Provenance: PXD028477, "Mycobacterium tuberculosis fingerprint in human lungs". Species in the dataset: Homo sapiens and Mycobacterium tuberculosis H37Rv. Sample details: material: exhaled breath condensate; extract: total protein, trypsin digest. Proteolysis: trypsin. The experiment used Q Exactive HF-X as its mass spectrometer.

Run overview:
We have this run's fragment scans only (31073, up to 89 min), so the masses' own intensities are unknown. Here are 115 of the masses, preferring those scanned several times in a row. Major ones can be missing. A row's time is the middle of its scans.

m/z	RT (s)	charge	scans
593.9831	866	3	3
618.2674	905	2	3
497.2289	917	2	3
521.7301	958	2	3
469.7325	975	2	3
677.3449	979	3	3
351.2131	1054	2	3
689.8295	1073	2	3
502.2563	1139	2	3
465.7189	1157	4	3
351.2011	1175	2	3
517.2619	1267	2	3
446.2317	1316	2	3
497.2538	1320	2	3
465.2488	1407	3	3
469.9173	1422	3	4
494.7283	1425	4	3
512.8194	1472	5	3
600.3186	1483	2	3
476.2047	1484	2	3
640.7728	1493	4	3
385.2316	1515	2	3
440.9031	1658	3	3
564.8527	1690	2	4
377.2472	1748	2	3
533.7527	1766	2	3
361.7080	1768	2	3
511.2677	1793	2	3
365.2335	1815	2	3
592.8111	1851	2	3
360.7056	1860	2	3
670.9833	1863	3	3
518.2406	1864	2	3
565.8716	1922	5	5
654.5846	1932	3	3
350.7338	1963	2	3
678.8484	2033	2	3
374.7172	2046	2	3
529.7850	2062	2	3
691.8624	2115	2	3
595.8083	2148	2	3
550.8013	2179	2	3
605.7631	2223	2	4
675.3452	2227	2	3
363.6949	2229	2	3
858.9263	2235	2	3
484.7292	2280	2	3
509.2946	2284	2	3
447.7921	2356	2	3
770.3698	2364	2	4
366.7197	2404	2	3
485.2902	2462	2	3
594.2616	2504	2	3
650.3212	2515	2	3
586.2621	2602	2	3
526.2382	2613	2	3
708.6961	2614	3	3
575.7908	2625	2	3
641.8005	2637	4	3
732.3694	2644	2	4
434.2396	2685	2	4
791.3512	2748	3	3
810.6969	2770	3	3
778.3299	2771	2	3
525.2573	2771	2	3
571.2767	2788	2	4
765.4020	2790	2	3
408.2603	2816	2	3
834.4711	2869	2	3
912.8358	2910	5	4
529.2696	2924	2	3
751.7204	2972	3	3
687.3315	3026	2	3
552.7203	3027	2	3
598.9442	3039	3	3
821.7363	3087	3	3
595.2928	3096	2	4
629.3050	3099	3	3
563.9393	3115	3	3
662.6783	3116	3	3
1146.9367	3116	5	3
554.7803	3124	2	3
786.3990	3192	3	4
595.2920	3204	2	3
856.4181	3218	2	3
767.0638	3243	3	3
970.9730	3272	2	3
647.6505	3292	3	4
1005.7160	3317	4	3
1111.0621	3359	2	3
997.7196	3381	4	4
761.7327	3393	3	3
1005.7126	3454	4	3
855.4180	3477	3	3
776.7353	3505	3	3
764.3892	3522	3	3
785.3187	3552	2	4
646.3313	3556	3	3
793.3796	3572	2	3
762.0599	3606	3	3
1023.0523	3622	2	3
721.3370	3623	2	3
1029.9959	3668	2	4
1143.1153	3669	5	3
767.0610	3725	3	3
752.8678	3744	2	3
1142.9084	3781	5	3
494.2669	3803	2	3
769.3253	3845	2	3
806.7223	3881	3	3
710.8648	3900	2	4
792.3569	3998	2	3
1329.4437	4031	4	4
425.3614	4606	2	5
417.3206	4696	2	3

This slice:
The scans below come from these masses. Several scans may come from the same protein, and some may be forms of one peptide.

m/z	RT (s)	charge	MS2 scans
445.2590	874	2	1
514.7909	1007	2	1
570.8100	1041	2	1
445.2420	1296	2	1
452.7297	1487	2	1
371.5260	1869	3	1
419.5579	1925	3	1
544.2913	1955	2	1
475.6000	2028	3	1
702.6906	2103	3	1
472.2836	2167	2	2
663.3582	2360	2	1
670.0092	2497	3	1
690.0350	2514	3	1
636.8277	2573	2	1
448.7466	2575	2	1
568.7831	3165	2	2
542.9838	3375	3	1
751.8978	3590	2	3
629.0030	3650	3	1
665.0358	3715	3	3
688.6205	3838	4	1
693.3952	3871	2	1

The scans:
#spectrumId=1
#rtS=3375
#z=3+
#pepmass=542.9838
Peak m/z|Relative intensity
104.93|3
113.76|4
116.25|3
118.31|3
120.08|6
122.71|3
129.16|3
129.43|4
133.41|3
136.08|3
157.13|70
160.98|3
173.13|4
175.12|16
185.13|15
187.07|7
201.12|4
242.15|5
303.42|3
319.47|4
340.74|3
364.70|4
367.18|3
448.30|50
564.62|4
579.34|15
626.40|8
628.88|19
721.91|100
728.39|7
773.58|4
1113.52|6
Putative peptide: AIGEVFDLRPGAIIR
Confidence in the match: probable
Alternative assignments: none
Protein: S-adenosylmethionine synthase (metK, P9WGV1, Mycobacterium tuberculosis)
Peaks accounted for:
  120.08 Imm-F
  157.13 a2
  175.12 y1
  185.13 b2
  187.07 int. GE
  242.15 b3
  448.30 y8 2+
  579.34 y10 2+
  626.40 y6
  628.88 y11 2+
  721.91 y13 2+

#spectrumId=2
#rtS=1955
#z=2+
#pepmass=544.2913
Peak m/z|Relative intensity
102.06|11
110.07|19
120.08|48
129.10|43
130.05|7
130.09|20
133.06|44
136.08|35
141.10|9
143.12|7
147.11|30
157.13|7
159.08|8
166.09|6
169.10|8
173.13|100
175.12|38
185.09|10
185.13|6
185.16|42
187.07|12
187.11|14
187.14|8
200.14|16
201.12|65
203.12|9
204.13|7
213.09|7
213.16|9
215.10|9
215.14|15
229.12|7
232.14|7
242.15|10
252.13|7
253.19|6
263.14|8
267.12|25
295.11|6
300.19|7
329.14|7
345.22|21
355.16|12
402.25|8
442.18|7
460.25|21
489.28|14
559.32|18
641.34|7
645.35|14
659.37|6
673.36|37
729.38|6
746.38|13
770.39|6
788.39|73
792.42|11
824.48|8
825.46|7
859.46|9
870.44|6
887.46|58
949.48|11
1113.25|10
Putative peptide: SLVDNVDAVR
Confidence in the match: confident
Alternative assignments: none
Protein: DNA polymerase I (polA, P9WNU5, Mycobacterium tuberculosis)
Peaks accounted for:
  173.13 a2
  175.12 y1
  201.12 b2
  300.19 b3
  329.14 int. VDN
  345.22 y3
  460.25 y4
  559.32 y5
  673.36 y6
  770.39 y7-H2O
  788.39 y7
  870.44 y8-NH3
  887.46 y8

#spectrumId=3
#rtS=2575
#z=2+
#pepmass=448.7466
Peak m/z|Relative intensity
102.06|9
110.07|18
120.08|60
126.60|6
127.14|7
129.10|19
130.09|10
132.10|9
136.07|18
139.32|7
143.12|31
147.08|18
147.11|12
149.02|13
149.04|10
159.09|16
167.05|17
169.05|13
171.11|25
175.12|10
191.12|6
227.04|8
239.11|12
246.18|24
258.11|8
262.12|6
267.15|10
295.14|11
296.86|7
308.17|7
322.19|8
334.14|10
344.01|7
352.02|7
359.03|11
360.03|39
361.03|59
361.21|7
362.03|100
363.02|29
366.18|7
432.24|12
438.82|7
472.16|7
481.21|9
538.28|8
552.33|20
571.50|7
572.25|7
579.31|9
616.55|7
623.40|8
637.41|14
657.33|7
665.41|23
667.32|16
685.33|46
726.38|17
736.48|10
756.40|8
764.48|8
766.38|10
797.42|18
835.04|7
Putative peptide: VAFFADVK
Confidence in the match: confident
Alternative assignments: none
Protein: Conserved protein (Rv1194c, O05296, Mycobacterium tuberculosis)
Peaks accounted for:
  120.08 Imm-F
  129.10 y1-H2O
  130.09 y1-NH3
  143.12 a2
  147.11 y1
  171.11 b2
  246.18 y2
  334.14 int. FAD
  361.21 y3
  366.18 int. AFF
  432.24 y4
  481.21 int. FFAD
  579.31 y5
  726.38 y6
  797.42 y7

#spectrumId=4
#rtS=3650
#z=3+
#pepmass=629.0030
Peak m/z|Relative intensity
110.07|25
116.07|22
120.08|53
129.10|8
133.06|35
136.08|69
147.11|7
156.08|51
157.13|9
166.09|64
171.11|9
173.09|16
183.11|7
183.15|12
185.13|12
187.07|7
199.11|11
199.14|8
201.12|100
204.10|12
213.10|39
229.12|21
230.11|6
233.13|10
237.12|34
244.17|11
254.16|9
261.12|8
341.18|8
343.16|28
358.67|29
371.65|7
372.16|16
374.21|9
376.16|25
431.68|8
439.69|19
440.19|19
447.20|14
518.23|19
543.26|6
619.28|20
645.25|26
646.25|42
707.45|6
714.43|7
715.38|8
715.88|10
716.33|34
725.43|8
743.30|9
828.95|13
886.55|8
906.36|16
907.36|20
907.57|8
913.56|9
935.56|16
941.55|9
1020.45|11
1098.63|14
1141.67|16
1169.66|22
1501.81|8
Putative peptide: DLNLLRPIYAPTAAYGH
Confidence in the match: confident
Alternative assignments: none
Protein: S-adenosylmethionine synthase (metK, P9WGV1, Mycobacterium tuberculosis)
Peaks accounted for:
  110.07 Imm-H
  136.08 Imm-Y
  156.08 y1
  171.11 int. PT-CO
  173.09 int. TA
  199.11 int. PT
  201.12 a2
  213.10 y2
  229.12 b2
  254.16 int. RP
  341.18 int. APTA
  343.16 b3
  358.67 y7 2+
  374.21 int. PIY
  376.16 y3
  447.20 y4
  518.23 y5
  619.28 y6
  715.38 y13 2+
  715.88 y13 2+ iso1
  716.33 y7
  725.43 b6
  828.95 y15 2+
  907.57 a8
  935.56 b8
  1098.63 b9
  1141.67 a10
  1169.66 b10

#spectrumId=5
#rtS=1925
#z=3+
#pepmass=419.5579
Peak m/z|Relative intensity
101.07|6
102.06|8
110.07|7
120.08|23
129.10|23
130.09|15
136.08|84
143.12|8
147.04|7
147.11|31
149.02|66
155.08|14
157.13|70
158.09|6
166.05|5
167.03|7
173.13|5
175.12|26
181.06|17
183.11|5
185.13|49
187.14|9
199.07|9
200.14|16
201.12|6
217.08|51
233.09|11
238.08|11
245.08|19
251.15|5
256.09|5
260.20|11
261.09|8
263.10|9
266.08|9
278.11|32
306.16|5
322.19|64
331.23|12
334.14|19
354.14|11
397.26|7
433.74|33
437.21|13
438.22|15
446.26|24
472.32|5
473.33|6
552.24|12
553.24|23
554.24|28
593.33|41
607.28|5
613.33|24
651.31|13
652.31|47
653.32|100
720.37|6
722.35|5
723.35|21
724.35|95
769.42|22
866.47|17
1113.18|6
Putative peptide: YNLPGVSEHLK
Confidence in the match: confident
Alternative assignments: none
Protein: Phosphate-binding protein PstS 1 (pstS1, P9WGU1, Mycobacterium tuberculosis)
Peaks accounted for:
  102.06 Imm-E
  110.07 Imm-H
  129.10 y1-H2O
  130.09 y1-NH3
  136.08 Imm-Y
  147.11 y1
  260.20 y2
  261.09 b2-NH3
  278.11 b2
  354.14 int. SEH
  397.26 y3
  433.74 y8 2+
  607.28 int. PGVSEH
  613.33 y5
  769.42 y7
  866.47 y8

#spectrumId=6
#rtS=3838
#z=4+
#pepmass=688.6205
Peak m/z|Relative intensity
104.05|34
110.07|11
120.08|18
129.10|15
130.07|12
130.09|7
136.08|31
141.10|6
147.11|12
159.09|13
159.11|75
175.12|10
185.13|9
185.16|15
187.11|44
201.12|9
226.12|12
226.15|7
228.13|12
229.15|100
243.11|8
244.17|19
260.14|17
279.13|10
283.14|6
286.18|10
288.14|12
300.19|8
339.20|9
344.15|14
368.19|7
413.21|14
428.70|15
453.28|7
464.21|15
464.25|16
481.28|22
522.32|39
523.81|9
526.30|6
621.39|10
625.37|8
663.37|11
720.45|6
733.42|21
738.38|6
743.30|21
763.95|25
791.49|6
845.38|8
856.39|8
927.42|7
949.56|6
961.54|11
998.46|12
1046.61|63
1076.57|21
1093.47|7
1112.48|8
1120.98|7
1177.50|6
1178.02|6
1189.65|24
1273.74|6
Putative peptide: TWDDPQIAALNPGVNLPGTAVVPLHR
Confidence in the match: confident
Alternative assignments: none
Protein: Phosphate-binding protein PstS 1 (pstS1, P9WGU1, Mycobacterium tuberculosis)
Peaks accounted for:
  110.07 Imm-H
  159.09 Imm-W
  175.12 y1
  260.14 a2
  288.14 b2
  339.20 int. PQI
  368.19 int. NPGV
  481.28 int. PQIAA
  522.32 y4
  523.81 y10 2+
  621.39 y5
  720.45 y6
  743.30 b6
  763.95 y15 2+
  791.49 y7
  856.39 b7
  927.42 b8
  949.56 y9
  998.46 b9
  1046.61 y10
  1273.74 y12

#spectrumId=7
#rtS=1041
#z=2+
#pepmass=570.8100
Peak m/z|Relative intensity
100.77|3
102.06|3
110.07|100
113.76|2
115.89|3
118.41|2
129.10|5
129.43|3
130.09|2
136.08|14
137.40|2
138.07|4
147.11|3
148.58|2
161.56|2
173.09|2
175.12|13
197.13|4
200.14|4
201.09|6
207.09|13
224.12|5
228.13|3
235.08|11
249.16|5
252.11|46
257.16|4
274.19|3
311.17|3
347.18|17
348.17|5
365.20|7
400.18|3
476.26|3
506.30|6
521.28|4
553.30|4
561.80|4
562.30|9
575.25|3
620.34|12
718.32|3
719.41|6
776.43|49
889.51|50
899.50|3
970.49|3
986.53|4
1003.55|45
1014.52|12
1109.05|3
Putative peptide: HNLGVSSATVR
Confidence in the match: confident
Alternative assignments: none
Protein: Heat-inducible transcription repressor HrcA (hrcA, P9WMK3, Mycobacterium tuberculosis)
Peaks accounted for:
  110.07 Imm-H
  173.09 int. AT
  175.12 y1
  200.14 int. NL-CO
  224.12 a2
  228.13 int. NL
  235.08 b2-NH3
  252.11 b2
  257.16 y2-NH3
  274.19 y2
  347.18 b3-H2O
  348.17 b3-NH3
  365.20 b3
  521.28 b5
  561.80 precursor-H2O 2+
  562.30 precursor-NH3 2+
  620.34 y6
  719.41 y7
  776.43 y8
  889.51 y9
  986.53 y10-NH3
  1003.55 y10

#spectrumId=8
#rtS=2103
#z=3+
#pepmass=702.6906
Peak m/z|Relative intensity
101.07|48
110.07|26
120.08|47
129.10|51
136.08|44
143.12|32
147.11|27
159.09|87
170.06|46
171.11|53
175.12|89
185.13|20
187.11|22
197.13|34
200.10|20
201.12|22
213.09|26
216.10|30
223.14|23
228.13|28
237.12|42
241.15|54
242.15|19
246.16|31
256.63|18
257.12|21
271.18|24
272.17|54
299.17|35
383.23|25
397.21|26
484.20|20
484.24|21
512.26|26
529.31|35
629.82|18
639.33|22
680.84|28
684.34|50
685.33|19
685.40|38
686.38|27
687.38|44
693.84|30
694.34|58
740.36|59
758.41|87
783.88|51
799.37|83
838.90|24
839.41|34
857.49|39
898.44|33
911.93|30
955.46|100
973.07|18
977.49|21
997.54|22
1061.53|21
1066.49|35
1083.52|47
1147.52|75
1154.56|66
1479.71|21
Putative peptide: IGIGAQSPDIAQGVDTAHEAR
Confidence in the match: confident
Alternative assignments: none
Protein: S-adenosylmethionine synthase (metK, P9WGV1, Mycobacterium tuberculosis)
Peaks accounted for:
  101.07 Imm-Q
  110.07 Imm-H
  143.12 a2
  171.11 b2
  175.12 y1
  228.13 int. GIG
  242.15 int. IGA
  246.16 y2
  256.63 y4 2+
  257.12 int. GAQ
  299.17 int. GIGA
  397.21 int. PDIA
  512.26 y4
  684.34 y6
  740.36 y14 2+
  783.88 y15 2+
  799.37 y7
  838.90 y16-H2O 2+
  839.41 y16-H2O 2+ iso1
  898.44 y8
  911.93 y18 2+
  955.46 y9
  1066.49 y10-NH3
  1083.52 y10
  1154.56 y11
  1479.71 y14

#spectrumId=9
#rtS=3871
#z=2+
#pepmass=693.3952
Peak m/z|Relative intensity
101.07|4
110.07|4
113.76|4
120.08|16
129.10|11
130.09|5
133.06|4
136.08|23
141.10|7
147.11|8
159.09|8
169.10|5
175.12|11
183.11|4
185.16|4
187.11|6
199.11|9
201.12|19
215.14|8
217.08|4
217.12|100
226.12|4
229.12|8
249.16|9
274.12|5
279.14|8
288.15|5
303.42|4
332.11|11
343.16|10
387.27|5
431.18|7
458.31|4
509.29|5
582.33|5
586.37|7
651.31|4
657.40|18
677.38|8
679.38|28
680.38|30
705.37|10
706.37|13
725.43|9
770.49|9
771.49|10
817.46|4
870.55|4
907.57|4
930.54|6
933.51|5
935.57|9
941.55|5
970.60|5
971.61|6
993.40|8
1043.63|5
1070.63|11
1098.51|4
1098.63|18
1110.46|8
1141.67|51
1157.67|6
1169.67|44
Against scan 4, the neutral mass is about 499.21 Da lighter. The peaks in common include that scan's b2, b3, b6, b8, b9 and b10. Shifted by that mass: scan 4's y7 to 217.12 (y2 here).
Putative peptide: DLNLLRPIYAPT
Confidence in the match: confident
Alternative assignments: none
Protein: S-adenosylmethionine synthase (metK, P9WGV1, Mycobacterium tuberculosis)
Peaks accounted for:
  136.08 Imm-Y
  199.11 y2-H2O
  201.12 a2
  217.12 y2
  229.12 b2
  288.15 y3
  343.16 b3
  725.43 b6
  817.46 y7
  907.57 a8
  930.54 y8
  935.57 b8
  1043.63 y9
  1070.63 a9
  1098.63 b9
  1141.67 a10
  1157.67 y10
  1169.67 b10

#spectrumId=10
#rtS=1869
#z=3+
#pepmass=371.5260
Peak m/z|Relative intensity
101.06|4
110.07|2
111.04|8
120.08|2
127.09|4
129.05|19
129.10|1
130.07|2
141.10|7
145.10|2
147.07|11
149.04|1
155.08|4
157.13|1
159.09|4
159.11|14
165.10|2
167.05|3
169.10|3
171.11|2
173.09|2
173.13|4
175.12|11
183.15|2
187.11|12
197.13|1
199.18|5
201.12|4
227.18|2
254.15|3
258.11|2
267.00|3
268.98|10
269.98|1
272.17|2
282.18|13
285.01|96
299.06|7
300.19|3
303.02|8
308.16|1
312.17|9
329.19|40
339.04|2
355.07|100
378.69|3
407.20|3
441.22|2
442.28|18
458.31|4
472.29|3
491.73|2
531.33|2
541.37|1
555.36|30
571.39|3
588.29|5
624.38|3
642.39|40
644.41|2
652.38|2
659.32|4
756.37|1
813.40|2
Putative peptide: LWGPAFHER
Confidence in the match: probable
Alternative assignments: none
Protein: Phosphate-binding protein PstS 1 (pstS1, P9WGU1, Mycobacterium tuberculosis)
Peaks accounted for:
  110.07 Imm-H
  120.08 Imm-F
  159.09 Imm-W
  175.12 y1
  272.17 a2
  329.19 a3
  378.69 y6 2+
  407.20 y7 2+
  441.22 y3
  491.73 y8-NH3 2+
  588.29 y4
  659.32 y5
  756.37 y6
  813.40 y7

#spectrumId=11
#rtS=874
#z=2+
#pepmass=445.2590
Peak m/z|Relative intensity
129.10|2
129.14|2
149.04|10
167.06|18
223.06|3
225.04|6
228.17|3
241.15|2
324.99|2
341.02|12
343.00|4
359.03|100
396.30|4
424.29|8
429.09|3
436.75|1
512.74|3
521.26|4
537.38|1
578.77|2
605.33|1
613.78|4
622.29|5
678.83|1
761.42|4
Putative peptide: KGVSELTR
Confidence in the match: probable
Alternative assignments: none
Protein: DNA polymerase I (polA, P9WNU5, Mycobacterium tuberculosis)
Peaks accounted for:
  436.75 precursor-NH3 2+
  605.33 y5
  761.42 y7

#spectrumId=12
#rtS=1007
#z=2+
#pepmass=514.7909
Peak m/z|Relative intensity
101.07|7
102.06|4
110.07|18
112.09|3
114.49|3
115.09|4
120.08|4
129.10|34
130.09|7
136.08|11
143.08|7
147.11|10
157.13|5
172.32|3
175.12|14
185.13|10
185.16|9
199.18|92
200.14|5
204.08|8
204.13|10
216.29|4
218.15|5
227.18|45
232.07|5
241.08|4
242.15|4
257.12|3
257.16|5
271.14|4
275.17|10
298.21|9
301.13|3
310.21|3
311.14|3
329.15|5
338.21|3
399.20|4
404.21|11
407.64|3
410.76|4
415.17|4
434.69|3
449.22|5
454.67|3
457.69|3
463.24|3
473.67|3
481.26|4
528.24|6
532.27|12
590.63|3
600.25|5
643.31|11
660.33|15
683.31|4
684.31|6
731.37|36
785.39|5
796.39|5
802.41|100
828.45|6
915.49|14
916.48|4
Putative peptide: LLAAQQEAGK
Confidence in the match: confident
Alternative assignments: none
Protein: Heat-inducible transcription repressor HrcA (hrcA, P9WMK3, Mycobacterium tuberculosis)
Peaks accounted for:
  101.07 Imm-Q
  102.06 Imm-E
  115.09 int. AA-CO
  129.10 y1-H2O
  130.09 y1-NH3
  143.08 int. AA
  147.11 y1
  157.13 int. LA-CO
  185.13 int. LA
  199.18 a2
  204.13 y2
  227.18 b2
  257.12 int. QQ
  257.16 y3-H2O
  271.14 int. AAQ
  275.17 y3
  298.21 b3
  311.14 int. QEA-H2O
  329.15 int. QEA
  399.20 int. AAQQ
  404.21 y4
  532.27 y5
  643.31 y6-NH3
  660.33 y6
  731.37 y7
  802.41 y8
  915.49 y9

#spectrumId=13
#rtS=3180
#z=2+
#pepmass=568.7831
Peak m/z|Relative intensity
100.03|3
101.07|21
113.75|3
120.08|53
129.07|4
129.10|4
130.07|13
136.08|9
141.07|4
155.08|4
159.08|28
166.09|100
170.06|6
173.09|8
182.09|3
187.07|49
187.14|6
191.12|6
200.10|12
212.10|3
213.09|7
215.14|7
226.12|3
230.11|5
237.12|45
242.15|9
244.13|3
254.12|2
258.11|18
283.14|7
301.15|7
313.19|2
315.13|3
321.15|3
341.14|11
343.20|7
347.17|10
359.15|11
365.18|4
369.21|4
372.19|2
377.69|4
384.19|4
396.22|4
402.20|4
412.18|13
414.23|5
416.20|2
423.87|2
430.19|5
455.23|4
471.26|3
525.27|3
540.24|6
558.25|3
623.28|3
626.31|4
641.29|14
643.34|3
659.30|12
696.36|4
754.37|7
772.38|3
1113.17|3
Putative peptide: DAATAQTLQAF
Confidence in the match: confident
Alternative assignments: none
Protein: Phosphate-binding protein PstS 1 (pstS1, P9WGU1, Mycobacterium tuberculosis)
Peaks accounted for:
  101.07 Imm-Q
  120.08 Imm-F
  155.08 int. AT-H2O
  159.08 a2
  166.09 y1
  173.09 int. AT
  187.07 b2
  187.14 int. TL-CO
  200.10 int. AQ
  215.14 int. TL
  226.12 int. AAT-H2O
  230.11 a3
  237.12 y2
  242.15 int. LQ
  244.13 int. AAT
  258.11 b3
  283.14 int. TAQ-H2O
  301.15 int. TAQ
  313.19 int. LQA
  341.14 b4-H2O
  343.20 int. QTL
  347.17 y3-H2O
  359.15 b4
  365.18 y3
  372.19 int. ATAQ
  402.20 a5
  412.18 b5-H2O
  414.23 int. AQTL
  430.19 b5
  471.26 int. QTLQ
  540.24 b6-H2O
  558.25 b6
  641.29 b7-H2O
  659.30 b7
  754.37 b8-H2O
  772.38 b8

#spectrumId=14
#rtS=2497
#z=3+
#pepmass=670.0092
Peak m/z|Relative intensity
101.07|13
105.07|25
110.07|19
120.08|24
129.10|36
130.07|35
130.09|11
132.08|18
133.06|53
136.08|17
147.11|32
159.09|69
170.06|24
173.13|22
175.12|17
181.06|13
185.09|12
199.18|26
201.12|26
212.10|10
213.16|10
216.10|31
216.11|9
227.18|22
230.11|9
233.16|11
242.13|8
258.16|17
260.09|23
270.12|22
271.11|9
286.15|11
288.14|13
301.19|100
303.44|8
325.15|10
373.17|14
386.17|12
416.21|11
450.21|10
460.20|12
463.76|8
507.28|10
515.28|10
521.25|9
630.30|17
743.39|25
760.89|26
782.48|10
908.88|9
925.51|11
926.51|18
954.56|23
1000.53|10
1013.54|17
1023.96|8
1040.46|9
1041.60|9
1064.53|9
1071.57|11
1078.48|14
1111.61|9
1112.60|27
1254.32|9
Putative peptide: WTVTPGHSAAGTVIDVDPGK
Confidence in the match: confident
Alternative assignments: none
Protein: Probable transcriptional regulatory protein (Possibly ArsR-family) (Rv0576, O53773, Mycobacterium tuberculosis)
Peaks accounted for:
  110.07 Imm-H
  129.10 y1-H2O
  130.09 y1-NH3
  147.11 y1
  159.09 Imm-W
  212.10 int. SAA-H2O
  230.11 int. SAA
  270.12 b2-H2O
  288.14 b2
  301.19 y3
  416.21 y4
  450.21 int. PGHSA
  515.28 y5
  521.25 int. PGHSAA
  630.30 y6
  743.39 y7
  760.89 y16 2+
  1000.53 y10
  1071.57 y11

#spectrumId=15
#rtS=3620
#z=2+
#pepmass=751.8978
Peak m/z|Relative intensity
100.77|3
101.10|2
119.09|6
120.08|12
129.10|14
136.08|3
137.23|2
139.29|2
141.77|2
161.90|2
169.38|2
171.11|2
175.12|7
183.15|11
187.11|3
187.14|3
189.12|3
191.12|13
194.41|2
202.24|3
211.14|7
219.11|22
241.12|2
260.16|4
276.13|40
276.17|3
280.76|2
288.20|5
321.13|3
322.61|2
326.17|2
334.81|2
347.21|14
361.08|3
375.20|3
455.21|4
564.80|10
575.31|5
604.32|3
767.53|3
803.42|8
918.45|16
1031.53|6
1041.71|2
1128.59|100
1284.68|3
Putative peptide: AFGVPIDEVTGELR
Confidence in the match: confident
Alternative assignments: none
Protein: DNA polymerase I (polA, P9WNU5, Mycobacterium tuberculosis)
Peaks accounted for:
  120.08 Imm-F
  175.12 y1
  183.15 int. PI-CO
  191.12 a2
  211.14 int. PI
  219.11 b2
  276.13 b3
  288.20 y2
  326.17 int. PID
  347.21 a4
  375.20 b4
  455.21 int. PIDE
  564.80 y10 2+
  575.31 y5
  803.42 y7
  918.45 y8
  1031.53 y9
  1128.59 y10
  1284.68 y12

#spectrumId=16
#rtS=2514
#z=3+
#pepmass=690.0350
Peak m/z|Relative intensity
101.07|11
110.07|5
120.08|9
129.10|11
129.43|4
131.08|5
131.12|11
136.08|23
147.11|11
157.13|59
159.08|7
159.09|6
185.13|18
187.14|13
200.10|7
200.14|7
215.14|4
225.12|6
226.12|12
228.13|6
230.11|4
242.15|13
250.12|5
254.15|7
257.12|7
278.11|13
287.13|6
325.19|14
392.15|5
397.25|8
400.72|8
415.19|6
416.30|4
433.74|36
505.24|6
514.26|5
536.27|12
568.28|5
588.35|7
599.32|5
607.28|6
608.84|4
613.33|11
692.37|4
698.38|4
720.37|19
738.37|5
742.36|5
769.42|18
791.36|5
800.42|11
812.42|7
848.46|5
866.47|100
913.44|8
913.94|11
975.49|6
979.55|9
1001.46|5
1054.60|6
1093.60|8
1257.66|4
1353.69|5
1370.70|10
Relative to scan 5, this peptide measures about 811.43 Da heavier. Recurring here: scan 5's y1, y3, y5, y7, y8 and y8 2+.
Putative peptide: AISAQQVNYNLPGVSEHLK
Confidence in the match: confident
Alternative assignments: none
Protein: Phosphate-binding protein PstS 1 (pstS1, P9WGU1, Mycobacterium tuberculosis)
Peaks accounted for:
  101.07 Imm-Q
  110.07 Imm-H
  129.10 y1-H2O
  131.08 int. SA-CO
  136.08 Imm-Y
  147.11 y1
  157.13 a2
  159.08 int. SA
  185.13 b2
  200.10 int. AQ
  200.14 int. QV-CO
  228.13 int. QV
  250.12 int. NY-CO
  254.15 b3-H2O
  257.12 int. QQ
  278.11 int. NY
  287.13 int. SAQ
  325.19 b4-H2O
  392.15 int. NYN
  397.25 y3
  415.19 int. SAQQ
  433.74 y8 2+
  505.24 int. QVNY
  599.32 b6
  607.28 int. PGVSEH
  613.33 y5
  698.38 b7
  769.42 y7
  812.42 b8
  848.46 y8-H2O
  866.47 y8
  975.49 b9
  979.55 y9
  1093.60 y10
  1353.69 y12-NH3
  1370.70 y12

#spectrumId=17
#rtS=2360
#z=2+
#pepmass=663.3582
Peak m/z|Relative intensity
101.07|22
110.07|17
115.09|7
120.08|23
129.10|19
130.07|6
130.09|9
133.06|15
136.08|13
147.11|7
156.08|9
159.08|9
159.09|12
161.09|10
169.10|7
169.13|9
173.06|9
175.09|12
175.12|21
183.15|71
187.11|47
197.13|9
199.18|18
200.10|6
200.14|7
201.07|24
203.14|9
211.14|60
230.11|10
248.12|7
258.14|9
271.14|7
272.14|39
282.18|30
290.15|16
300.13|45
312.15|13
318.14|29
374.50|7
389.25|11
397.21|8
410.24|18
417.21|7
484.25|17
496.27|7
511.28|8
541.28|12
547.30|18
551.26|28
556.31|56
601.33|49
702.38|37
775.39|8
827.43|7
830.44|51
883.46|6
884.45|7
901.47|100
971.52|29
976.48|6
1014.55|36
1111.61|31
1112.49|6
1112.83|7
Putative peptide: DVPLAQTPDTLR
Confidence in the match: confident
Alternative assignments: none
Protein: DNA polymerase I (polA, P9WNU5, Mycobacterium tuberculosis)
Peaks accounted for:
  101.07 Imm-Q
  175.12 y1
  187.11 a2
  282.18 int. PLA
  312.15 b3
  389.25 y3
  410.24 int. PLAQ
  496.27 b5
  511.28 int. PLAQT
  547.30 y10-H2O 2+
  556.31 y10 2+
  601.33 y5
  702.38 y6
  830.44 y7
  883.46 y8-H2O
  884.45 y8-NH3
  901.47 y8
  1014.55 y9
  1111.61 y10

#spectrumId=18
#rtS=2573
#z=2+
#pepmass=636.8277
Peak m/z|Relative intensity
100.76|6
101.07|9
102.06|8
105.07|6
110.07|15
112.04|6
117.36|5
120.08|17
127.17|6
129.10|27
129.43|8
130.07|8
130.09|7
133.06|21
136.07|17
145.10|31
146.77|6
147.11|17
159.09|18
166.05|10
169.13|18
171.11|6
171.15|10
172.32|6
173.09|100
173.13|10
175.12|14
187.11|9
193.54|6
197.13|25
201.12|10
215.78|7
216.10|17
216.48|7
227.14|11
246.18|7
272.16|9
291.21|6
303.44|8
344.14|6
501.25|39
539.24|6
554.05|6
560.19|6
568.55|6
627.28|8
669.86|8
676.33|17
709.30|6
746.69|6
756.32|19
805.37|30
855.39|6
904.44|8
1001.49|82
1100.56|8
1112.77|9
Putative peptide: TAVPVEWDEVK
Confidence in the match: confident
Alternative assignments: none
Protein: Mce-family protein Mce4D (mce4D, I6XHD6, Mycobacterium tuberculosis)
Peaks accounted for:
  102.06 Imm-E
  129.10 y1-H2O
  130.09 y1-NH3
  145.10 a2
  147.11 y1
  159.09 Imm-W
  169.13 int. VP-CO
  171.11 int. AV
  173.09 b2
  197.13 int. VP
  246.18 y2
  272.16 b3
  501.25 y8 2+
  627.28 int. PVEWD
  676.33 y5
  756.32 int. PVEWDE
  805.37 y6
  904.44 y7
  1001.49 y8
  1100.56 y9

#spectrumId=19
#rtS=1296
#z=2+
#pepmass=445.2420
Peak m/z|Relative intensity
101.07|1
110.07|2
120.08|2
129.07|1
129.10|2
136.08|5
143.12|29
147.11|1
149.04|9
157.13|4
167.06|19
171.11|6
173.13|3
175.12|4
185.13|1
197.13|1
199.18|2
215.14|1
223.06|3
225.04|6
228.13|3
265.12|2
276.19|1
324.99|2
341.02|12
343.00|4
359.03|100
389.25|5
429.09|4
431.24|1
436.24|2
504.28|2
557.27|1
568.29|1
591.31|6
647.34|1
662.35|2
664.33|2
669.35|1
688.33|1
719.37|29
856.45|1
Putative peptide: GIGASDLTR
Confidence in the match: confident
Alternative assignments: none
Protein: Probable transcriptional regulatory protein (Possibly ArsR-family) (Rv0576, O53773, Mycobacterium tuberculosis)
Peaks accounted for:
  143.12 a2
  171.11 b2
  175.12 y1
  228.13 b3
  389.25 y3
  436.24 precursor-H2O 2+
  504.28 y4
  591.31 y5
  662.35 y6
  719.37 y7

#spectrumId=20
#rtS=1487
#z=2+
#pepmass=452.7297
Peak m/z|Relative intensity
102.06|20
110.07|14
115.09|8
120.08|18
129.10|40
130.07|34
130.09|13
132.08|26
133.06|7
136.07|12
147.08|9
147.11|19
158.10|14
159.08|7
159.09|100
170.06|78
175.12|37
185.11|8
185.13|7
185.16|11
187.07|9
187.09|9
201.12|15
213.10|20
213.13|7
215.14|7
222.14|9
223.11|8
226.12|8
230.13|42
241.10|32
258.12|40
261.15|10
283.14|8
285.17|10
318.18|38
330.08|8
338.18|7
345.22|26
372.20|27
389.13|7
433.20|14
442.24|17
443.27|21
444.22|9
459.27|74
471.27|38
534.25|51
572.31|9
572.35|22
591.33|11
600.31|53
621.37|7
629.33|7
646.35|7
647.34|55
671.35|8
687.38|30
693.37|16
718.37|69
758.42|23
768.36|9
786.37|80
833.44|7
Putative peptide: WAITDGNK
Confidence in the match: confident
Alternative assignments: none
Protein: Phosphate-binding protein PstS 1 (pstS1, P9WGU1, Mycobacterium tuberculosis)
Peaks accounted for:
  129.10 y1-H2O
  130.09 y1-NH3
  147.11 y1
  159.09 Imm-W
  230.13 a2
  258.12 b2
  261.15 y2
  318.18 y3
  433.20 y4
  444.22 precursor-NH3 2+
  534.25 y5
  629.33 y6-H2O
  647.34 y6
  718.37 y7

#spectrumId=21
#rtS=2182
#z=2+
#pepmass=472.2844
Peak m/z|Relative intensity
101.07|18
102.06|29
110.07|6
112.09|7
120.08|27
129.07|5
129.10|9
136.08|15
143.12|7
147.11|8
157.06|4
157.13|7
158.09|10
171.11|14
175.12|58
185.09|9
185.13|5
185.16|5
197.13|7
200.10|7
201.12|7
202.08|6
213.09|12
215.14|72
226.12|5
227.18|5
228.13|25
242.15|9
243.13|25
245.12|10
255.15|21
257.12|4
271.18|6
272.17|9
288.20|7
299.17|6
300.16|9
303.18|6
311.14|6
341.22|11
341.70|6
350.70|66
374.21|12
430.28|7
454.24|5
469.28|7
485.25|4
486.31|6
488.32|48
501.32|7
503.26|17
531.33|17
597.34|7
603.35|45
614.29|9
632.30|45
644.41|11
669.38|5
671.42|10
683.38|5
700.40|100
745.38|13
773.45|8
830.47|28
Putative peptide: IGELTAALR
Confidence in the match: confident
Alternative assignments: none
Protein: 1D-myo-inositol 2-acetamido-2-deoxy-alpha-D-glucopyranoside deacetylase (mshB, P9WJN3, Mycobacterium tuberculosis)
Peaks accounted for:
  102.06 Imm-E
  112.09 Imm-R-NH3
  143.12 a2
  158.09 y1-NH3
  171.11 b2
  175.12 y1
  271.18 y2-NH3
  288.20 y2
  300.16 b3
  430.28 y4
  531.33 y5
  644.41 y6
  773.45 y7
  830.47 y8
Probable second peptide in the scan: VQIQQAIEEAQR, 3+, precursor 471.59. Ions: b2 228.13, y2 303.18, b3 341.22, y3 374.21, b4 469.28, y4 503.26, b5 597.34, y5 632.30, y6 745.38

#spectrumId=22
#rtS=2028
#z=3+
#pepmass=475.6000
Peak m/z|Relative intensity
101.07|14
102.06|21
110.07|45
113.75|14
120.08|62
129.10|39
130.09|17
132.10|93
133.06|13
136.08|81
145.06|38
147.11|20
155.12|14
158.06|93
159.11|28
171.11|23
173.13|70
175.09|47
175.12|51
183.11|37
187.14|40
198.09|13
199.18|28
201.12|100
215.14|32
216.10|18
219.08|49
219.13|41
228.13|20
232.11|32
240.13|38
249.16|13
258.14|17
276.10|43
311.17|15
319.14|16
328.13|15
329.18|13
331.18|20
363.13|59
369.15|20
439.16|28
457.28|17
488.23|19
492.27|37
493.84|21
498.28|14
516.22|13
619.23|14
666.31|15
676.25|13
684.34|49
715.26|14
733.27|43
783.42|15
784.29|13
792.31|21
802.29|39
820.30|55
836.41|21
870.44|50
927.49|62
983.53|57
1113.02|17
Putative peptide: INTILSVGEHSVR
Confidence in the match: confident
Alternative assignments: none
Protein: Uncharacterized protein Rv0487 (Rv0487, P9WKU9, Mycobacterium tuberculosis)
Peaks accounted for:
  102.06 Imm-E
  110.07 Imm-H
  175.12 y1
  228.13 b2
  311.17 b3-H2O
  329.18 b3
  492.27 y9 2+
  498.28 y4
  684.34 y6
  783.42 y7
  870.44 y8
  983.53 y9

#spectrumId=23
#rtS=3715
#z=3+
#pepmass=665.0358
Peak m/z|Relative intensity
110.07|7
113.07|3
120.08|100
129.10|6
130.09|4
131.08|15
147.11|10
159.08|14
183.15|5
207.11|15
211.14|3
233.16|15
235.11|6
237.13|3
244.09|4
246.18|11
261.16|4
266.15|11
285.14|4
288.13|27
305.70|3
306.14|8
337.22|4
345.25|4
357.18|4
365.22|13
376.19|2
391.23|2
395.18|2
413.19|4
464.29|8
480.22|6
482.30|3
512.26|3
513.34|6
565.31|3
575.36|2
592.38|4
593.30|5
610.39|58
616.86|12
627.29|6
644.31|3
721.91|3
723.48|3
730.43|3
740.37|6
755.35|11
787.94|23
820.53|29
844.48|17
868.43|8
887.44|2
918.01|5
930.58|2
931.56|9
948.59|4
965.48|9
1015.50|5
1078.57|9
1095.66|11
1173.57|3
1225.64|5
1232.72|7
Putative peptide: ASFLDQVHFQPLPPAVVK
Confidence in the match: confident
Alternative assignments: none
Protein: Phosphate-binding protein PstS 1 (pstS1, P9WGU1, Mycobacterium tuberculosis)
Peaks accounted for:
  110.07 Imm-H
  120.08 Imm-F
  129.10 y1-H2O
  130.09 y1-NH3
  131.08 a2
  147.11 y1
  159.08 b2
  183.15 int. PL-CO
  207.11 int. SF-CO
  211.14 int. PL
  233.16 int. FL-CO
  235.11 int. SF
  237.13 int. VH
  244.09 int. DQ
  246.18 y2
  261.16 int. FL
  266.15 int. PPA
  285.14 int. HF
  288.13 b3-H2O
  305.70 y6 2+
  306.14 b3
  345.25 y3
  357.18 int. LDQ
  365.22 int. PPAV
  376.19 int. FLD
  413.19 int. HFQ
  464.29 int. PPAVV
  480.22 int. DQVH
  512.26 int. QVHF
  513.34 y5
  575.36 int. PLPPAV
  610.39 y6
  616.86 y11 2+
  721.91 y13-NH3 2+
  723.48 y7
  730.43 y13 2+
  787.94 y14 2+
  820.53 y8
  844.48 y15 2+
  918.01 y16 2+
  931.56 y9-NH3
  948.59 y9
  1095.66 y10
  1173.57 b10
  1232.72 y11

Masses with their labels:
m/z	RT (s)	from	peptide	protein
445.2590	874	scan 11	KGVSELTR	polA
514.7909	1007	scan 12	LLAAQQEAGK	hrcA
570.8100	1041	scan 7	HNLGVSSATVR	hrcA
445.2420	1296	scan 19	GIGASDLTR	Probable transcriptional regulatory protein (Possibly ArsR-family) (O53773)
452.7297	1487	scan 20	WAITDGNK	pstS1
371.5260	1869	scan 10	LWGPAFHER	pstS1
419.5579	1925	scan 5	YNLPGVSEHLK	pstS1
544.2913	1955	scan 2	SLVDNVDAVR	polA
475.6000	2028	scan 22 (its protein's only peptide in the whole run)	INTILSVGEHSVR	Rv0487 (rests on one peptide)
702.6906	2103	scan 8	IGIGAQSPDIAQGVDTAHEAR	metK
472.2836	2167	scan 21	IGELTAALR	mshB
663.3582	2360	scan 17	DVPLAQTPDTLR	polA
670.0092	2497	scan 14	WTVTPGHSAAGTVIDVDPGK	Probable transcriptional regulatory protein (Possibly ArsR-family) (O53773)
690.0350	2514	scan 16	AISAQQVNYNLPGVSEHLK	pstS1
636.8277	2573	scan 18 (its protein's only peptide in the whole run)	TAVPVEWDEVK	mce4D (rests on one peptide)
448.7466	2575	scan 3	VAFFADVK	Conserved protein (O05296)
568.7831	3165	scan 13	DAATAQTLQAF	pstS1
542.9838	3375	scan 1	AIGEVFDLRPGAIIR	metK
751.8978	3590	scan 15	AFGVPIDEVTGELR	polA
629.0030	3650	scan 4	DLNLLRPIYAPTAAYGH	metK
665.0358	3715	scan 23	ASFLDQVHFQPLPPAVVK	pstS1
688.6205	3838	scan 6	TWDDPQIAALNPGVNLPGTAVVPLHR	pstS1
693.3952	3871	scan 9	DLNLLRPIYAPT	metK

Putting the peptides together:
- Scans 1, 4, 8 and 9: 4 peptides of S-adenosylmethionine synthase (metK, P9WGV1, Mycobacterium tuberculosis). These scans cover residues 99-119 and 349-380 of its 403 residues.
- Scans 2, 11, 15 and 17: 4 peptides of DNA polymerase I (polA, P9WNU5, Mycobacterium tuberculosis). These scans cover residues 166-173, 227-236, 262-273 and 716-729 of its 904 residues.
- Scans 5, 6, 10, 13, 16, 20 and 23: 7 peptides of Phosphate-binding protein PstS 1 (pstS1, P9WGU1, Mycobacterium tuberculosis). These scans cover residues 67-75, 126-144, 160-185, 325-335 and 338-363 of its 374 residues.
- Scans 7 and 12: 2 peptides of Heat-inducible transcription repressor HrcA (hrcA, P9WMK3, Mycobacterium tuberculosis). These scans cover residues 35-45 and 269-278 of its 343 residues.
- Scans 14 and 19: 2 peptides of Probable transcriptional regulatory protein (Possibly ArsR-family) (Rv0576, O53773, Mycobacterium tuberculosis). These scans cover residues 148-167 and 267-275 of its 434 residues.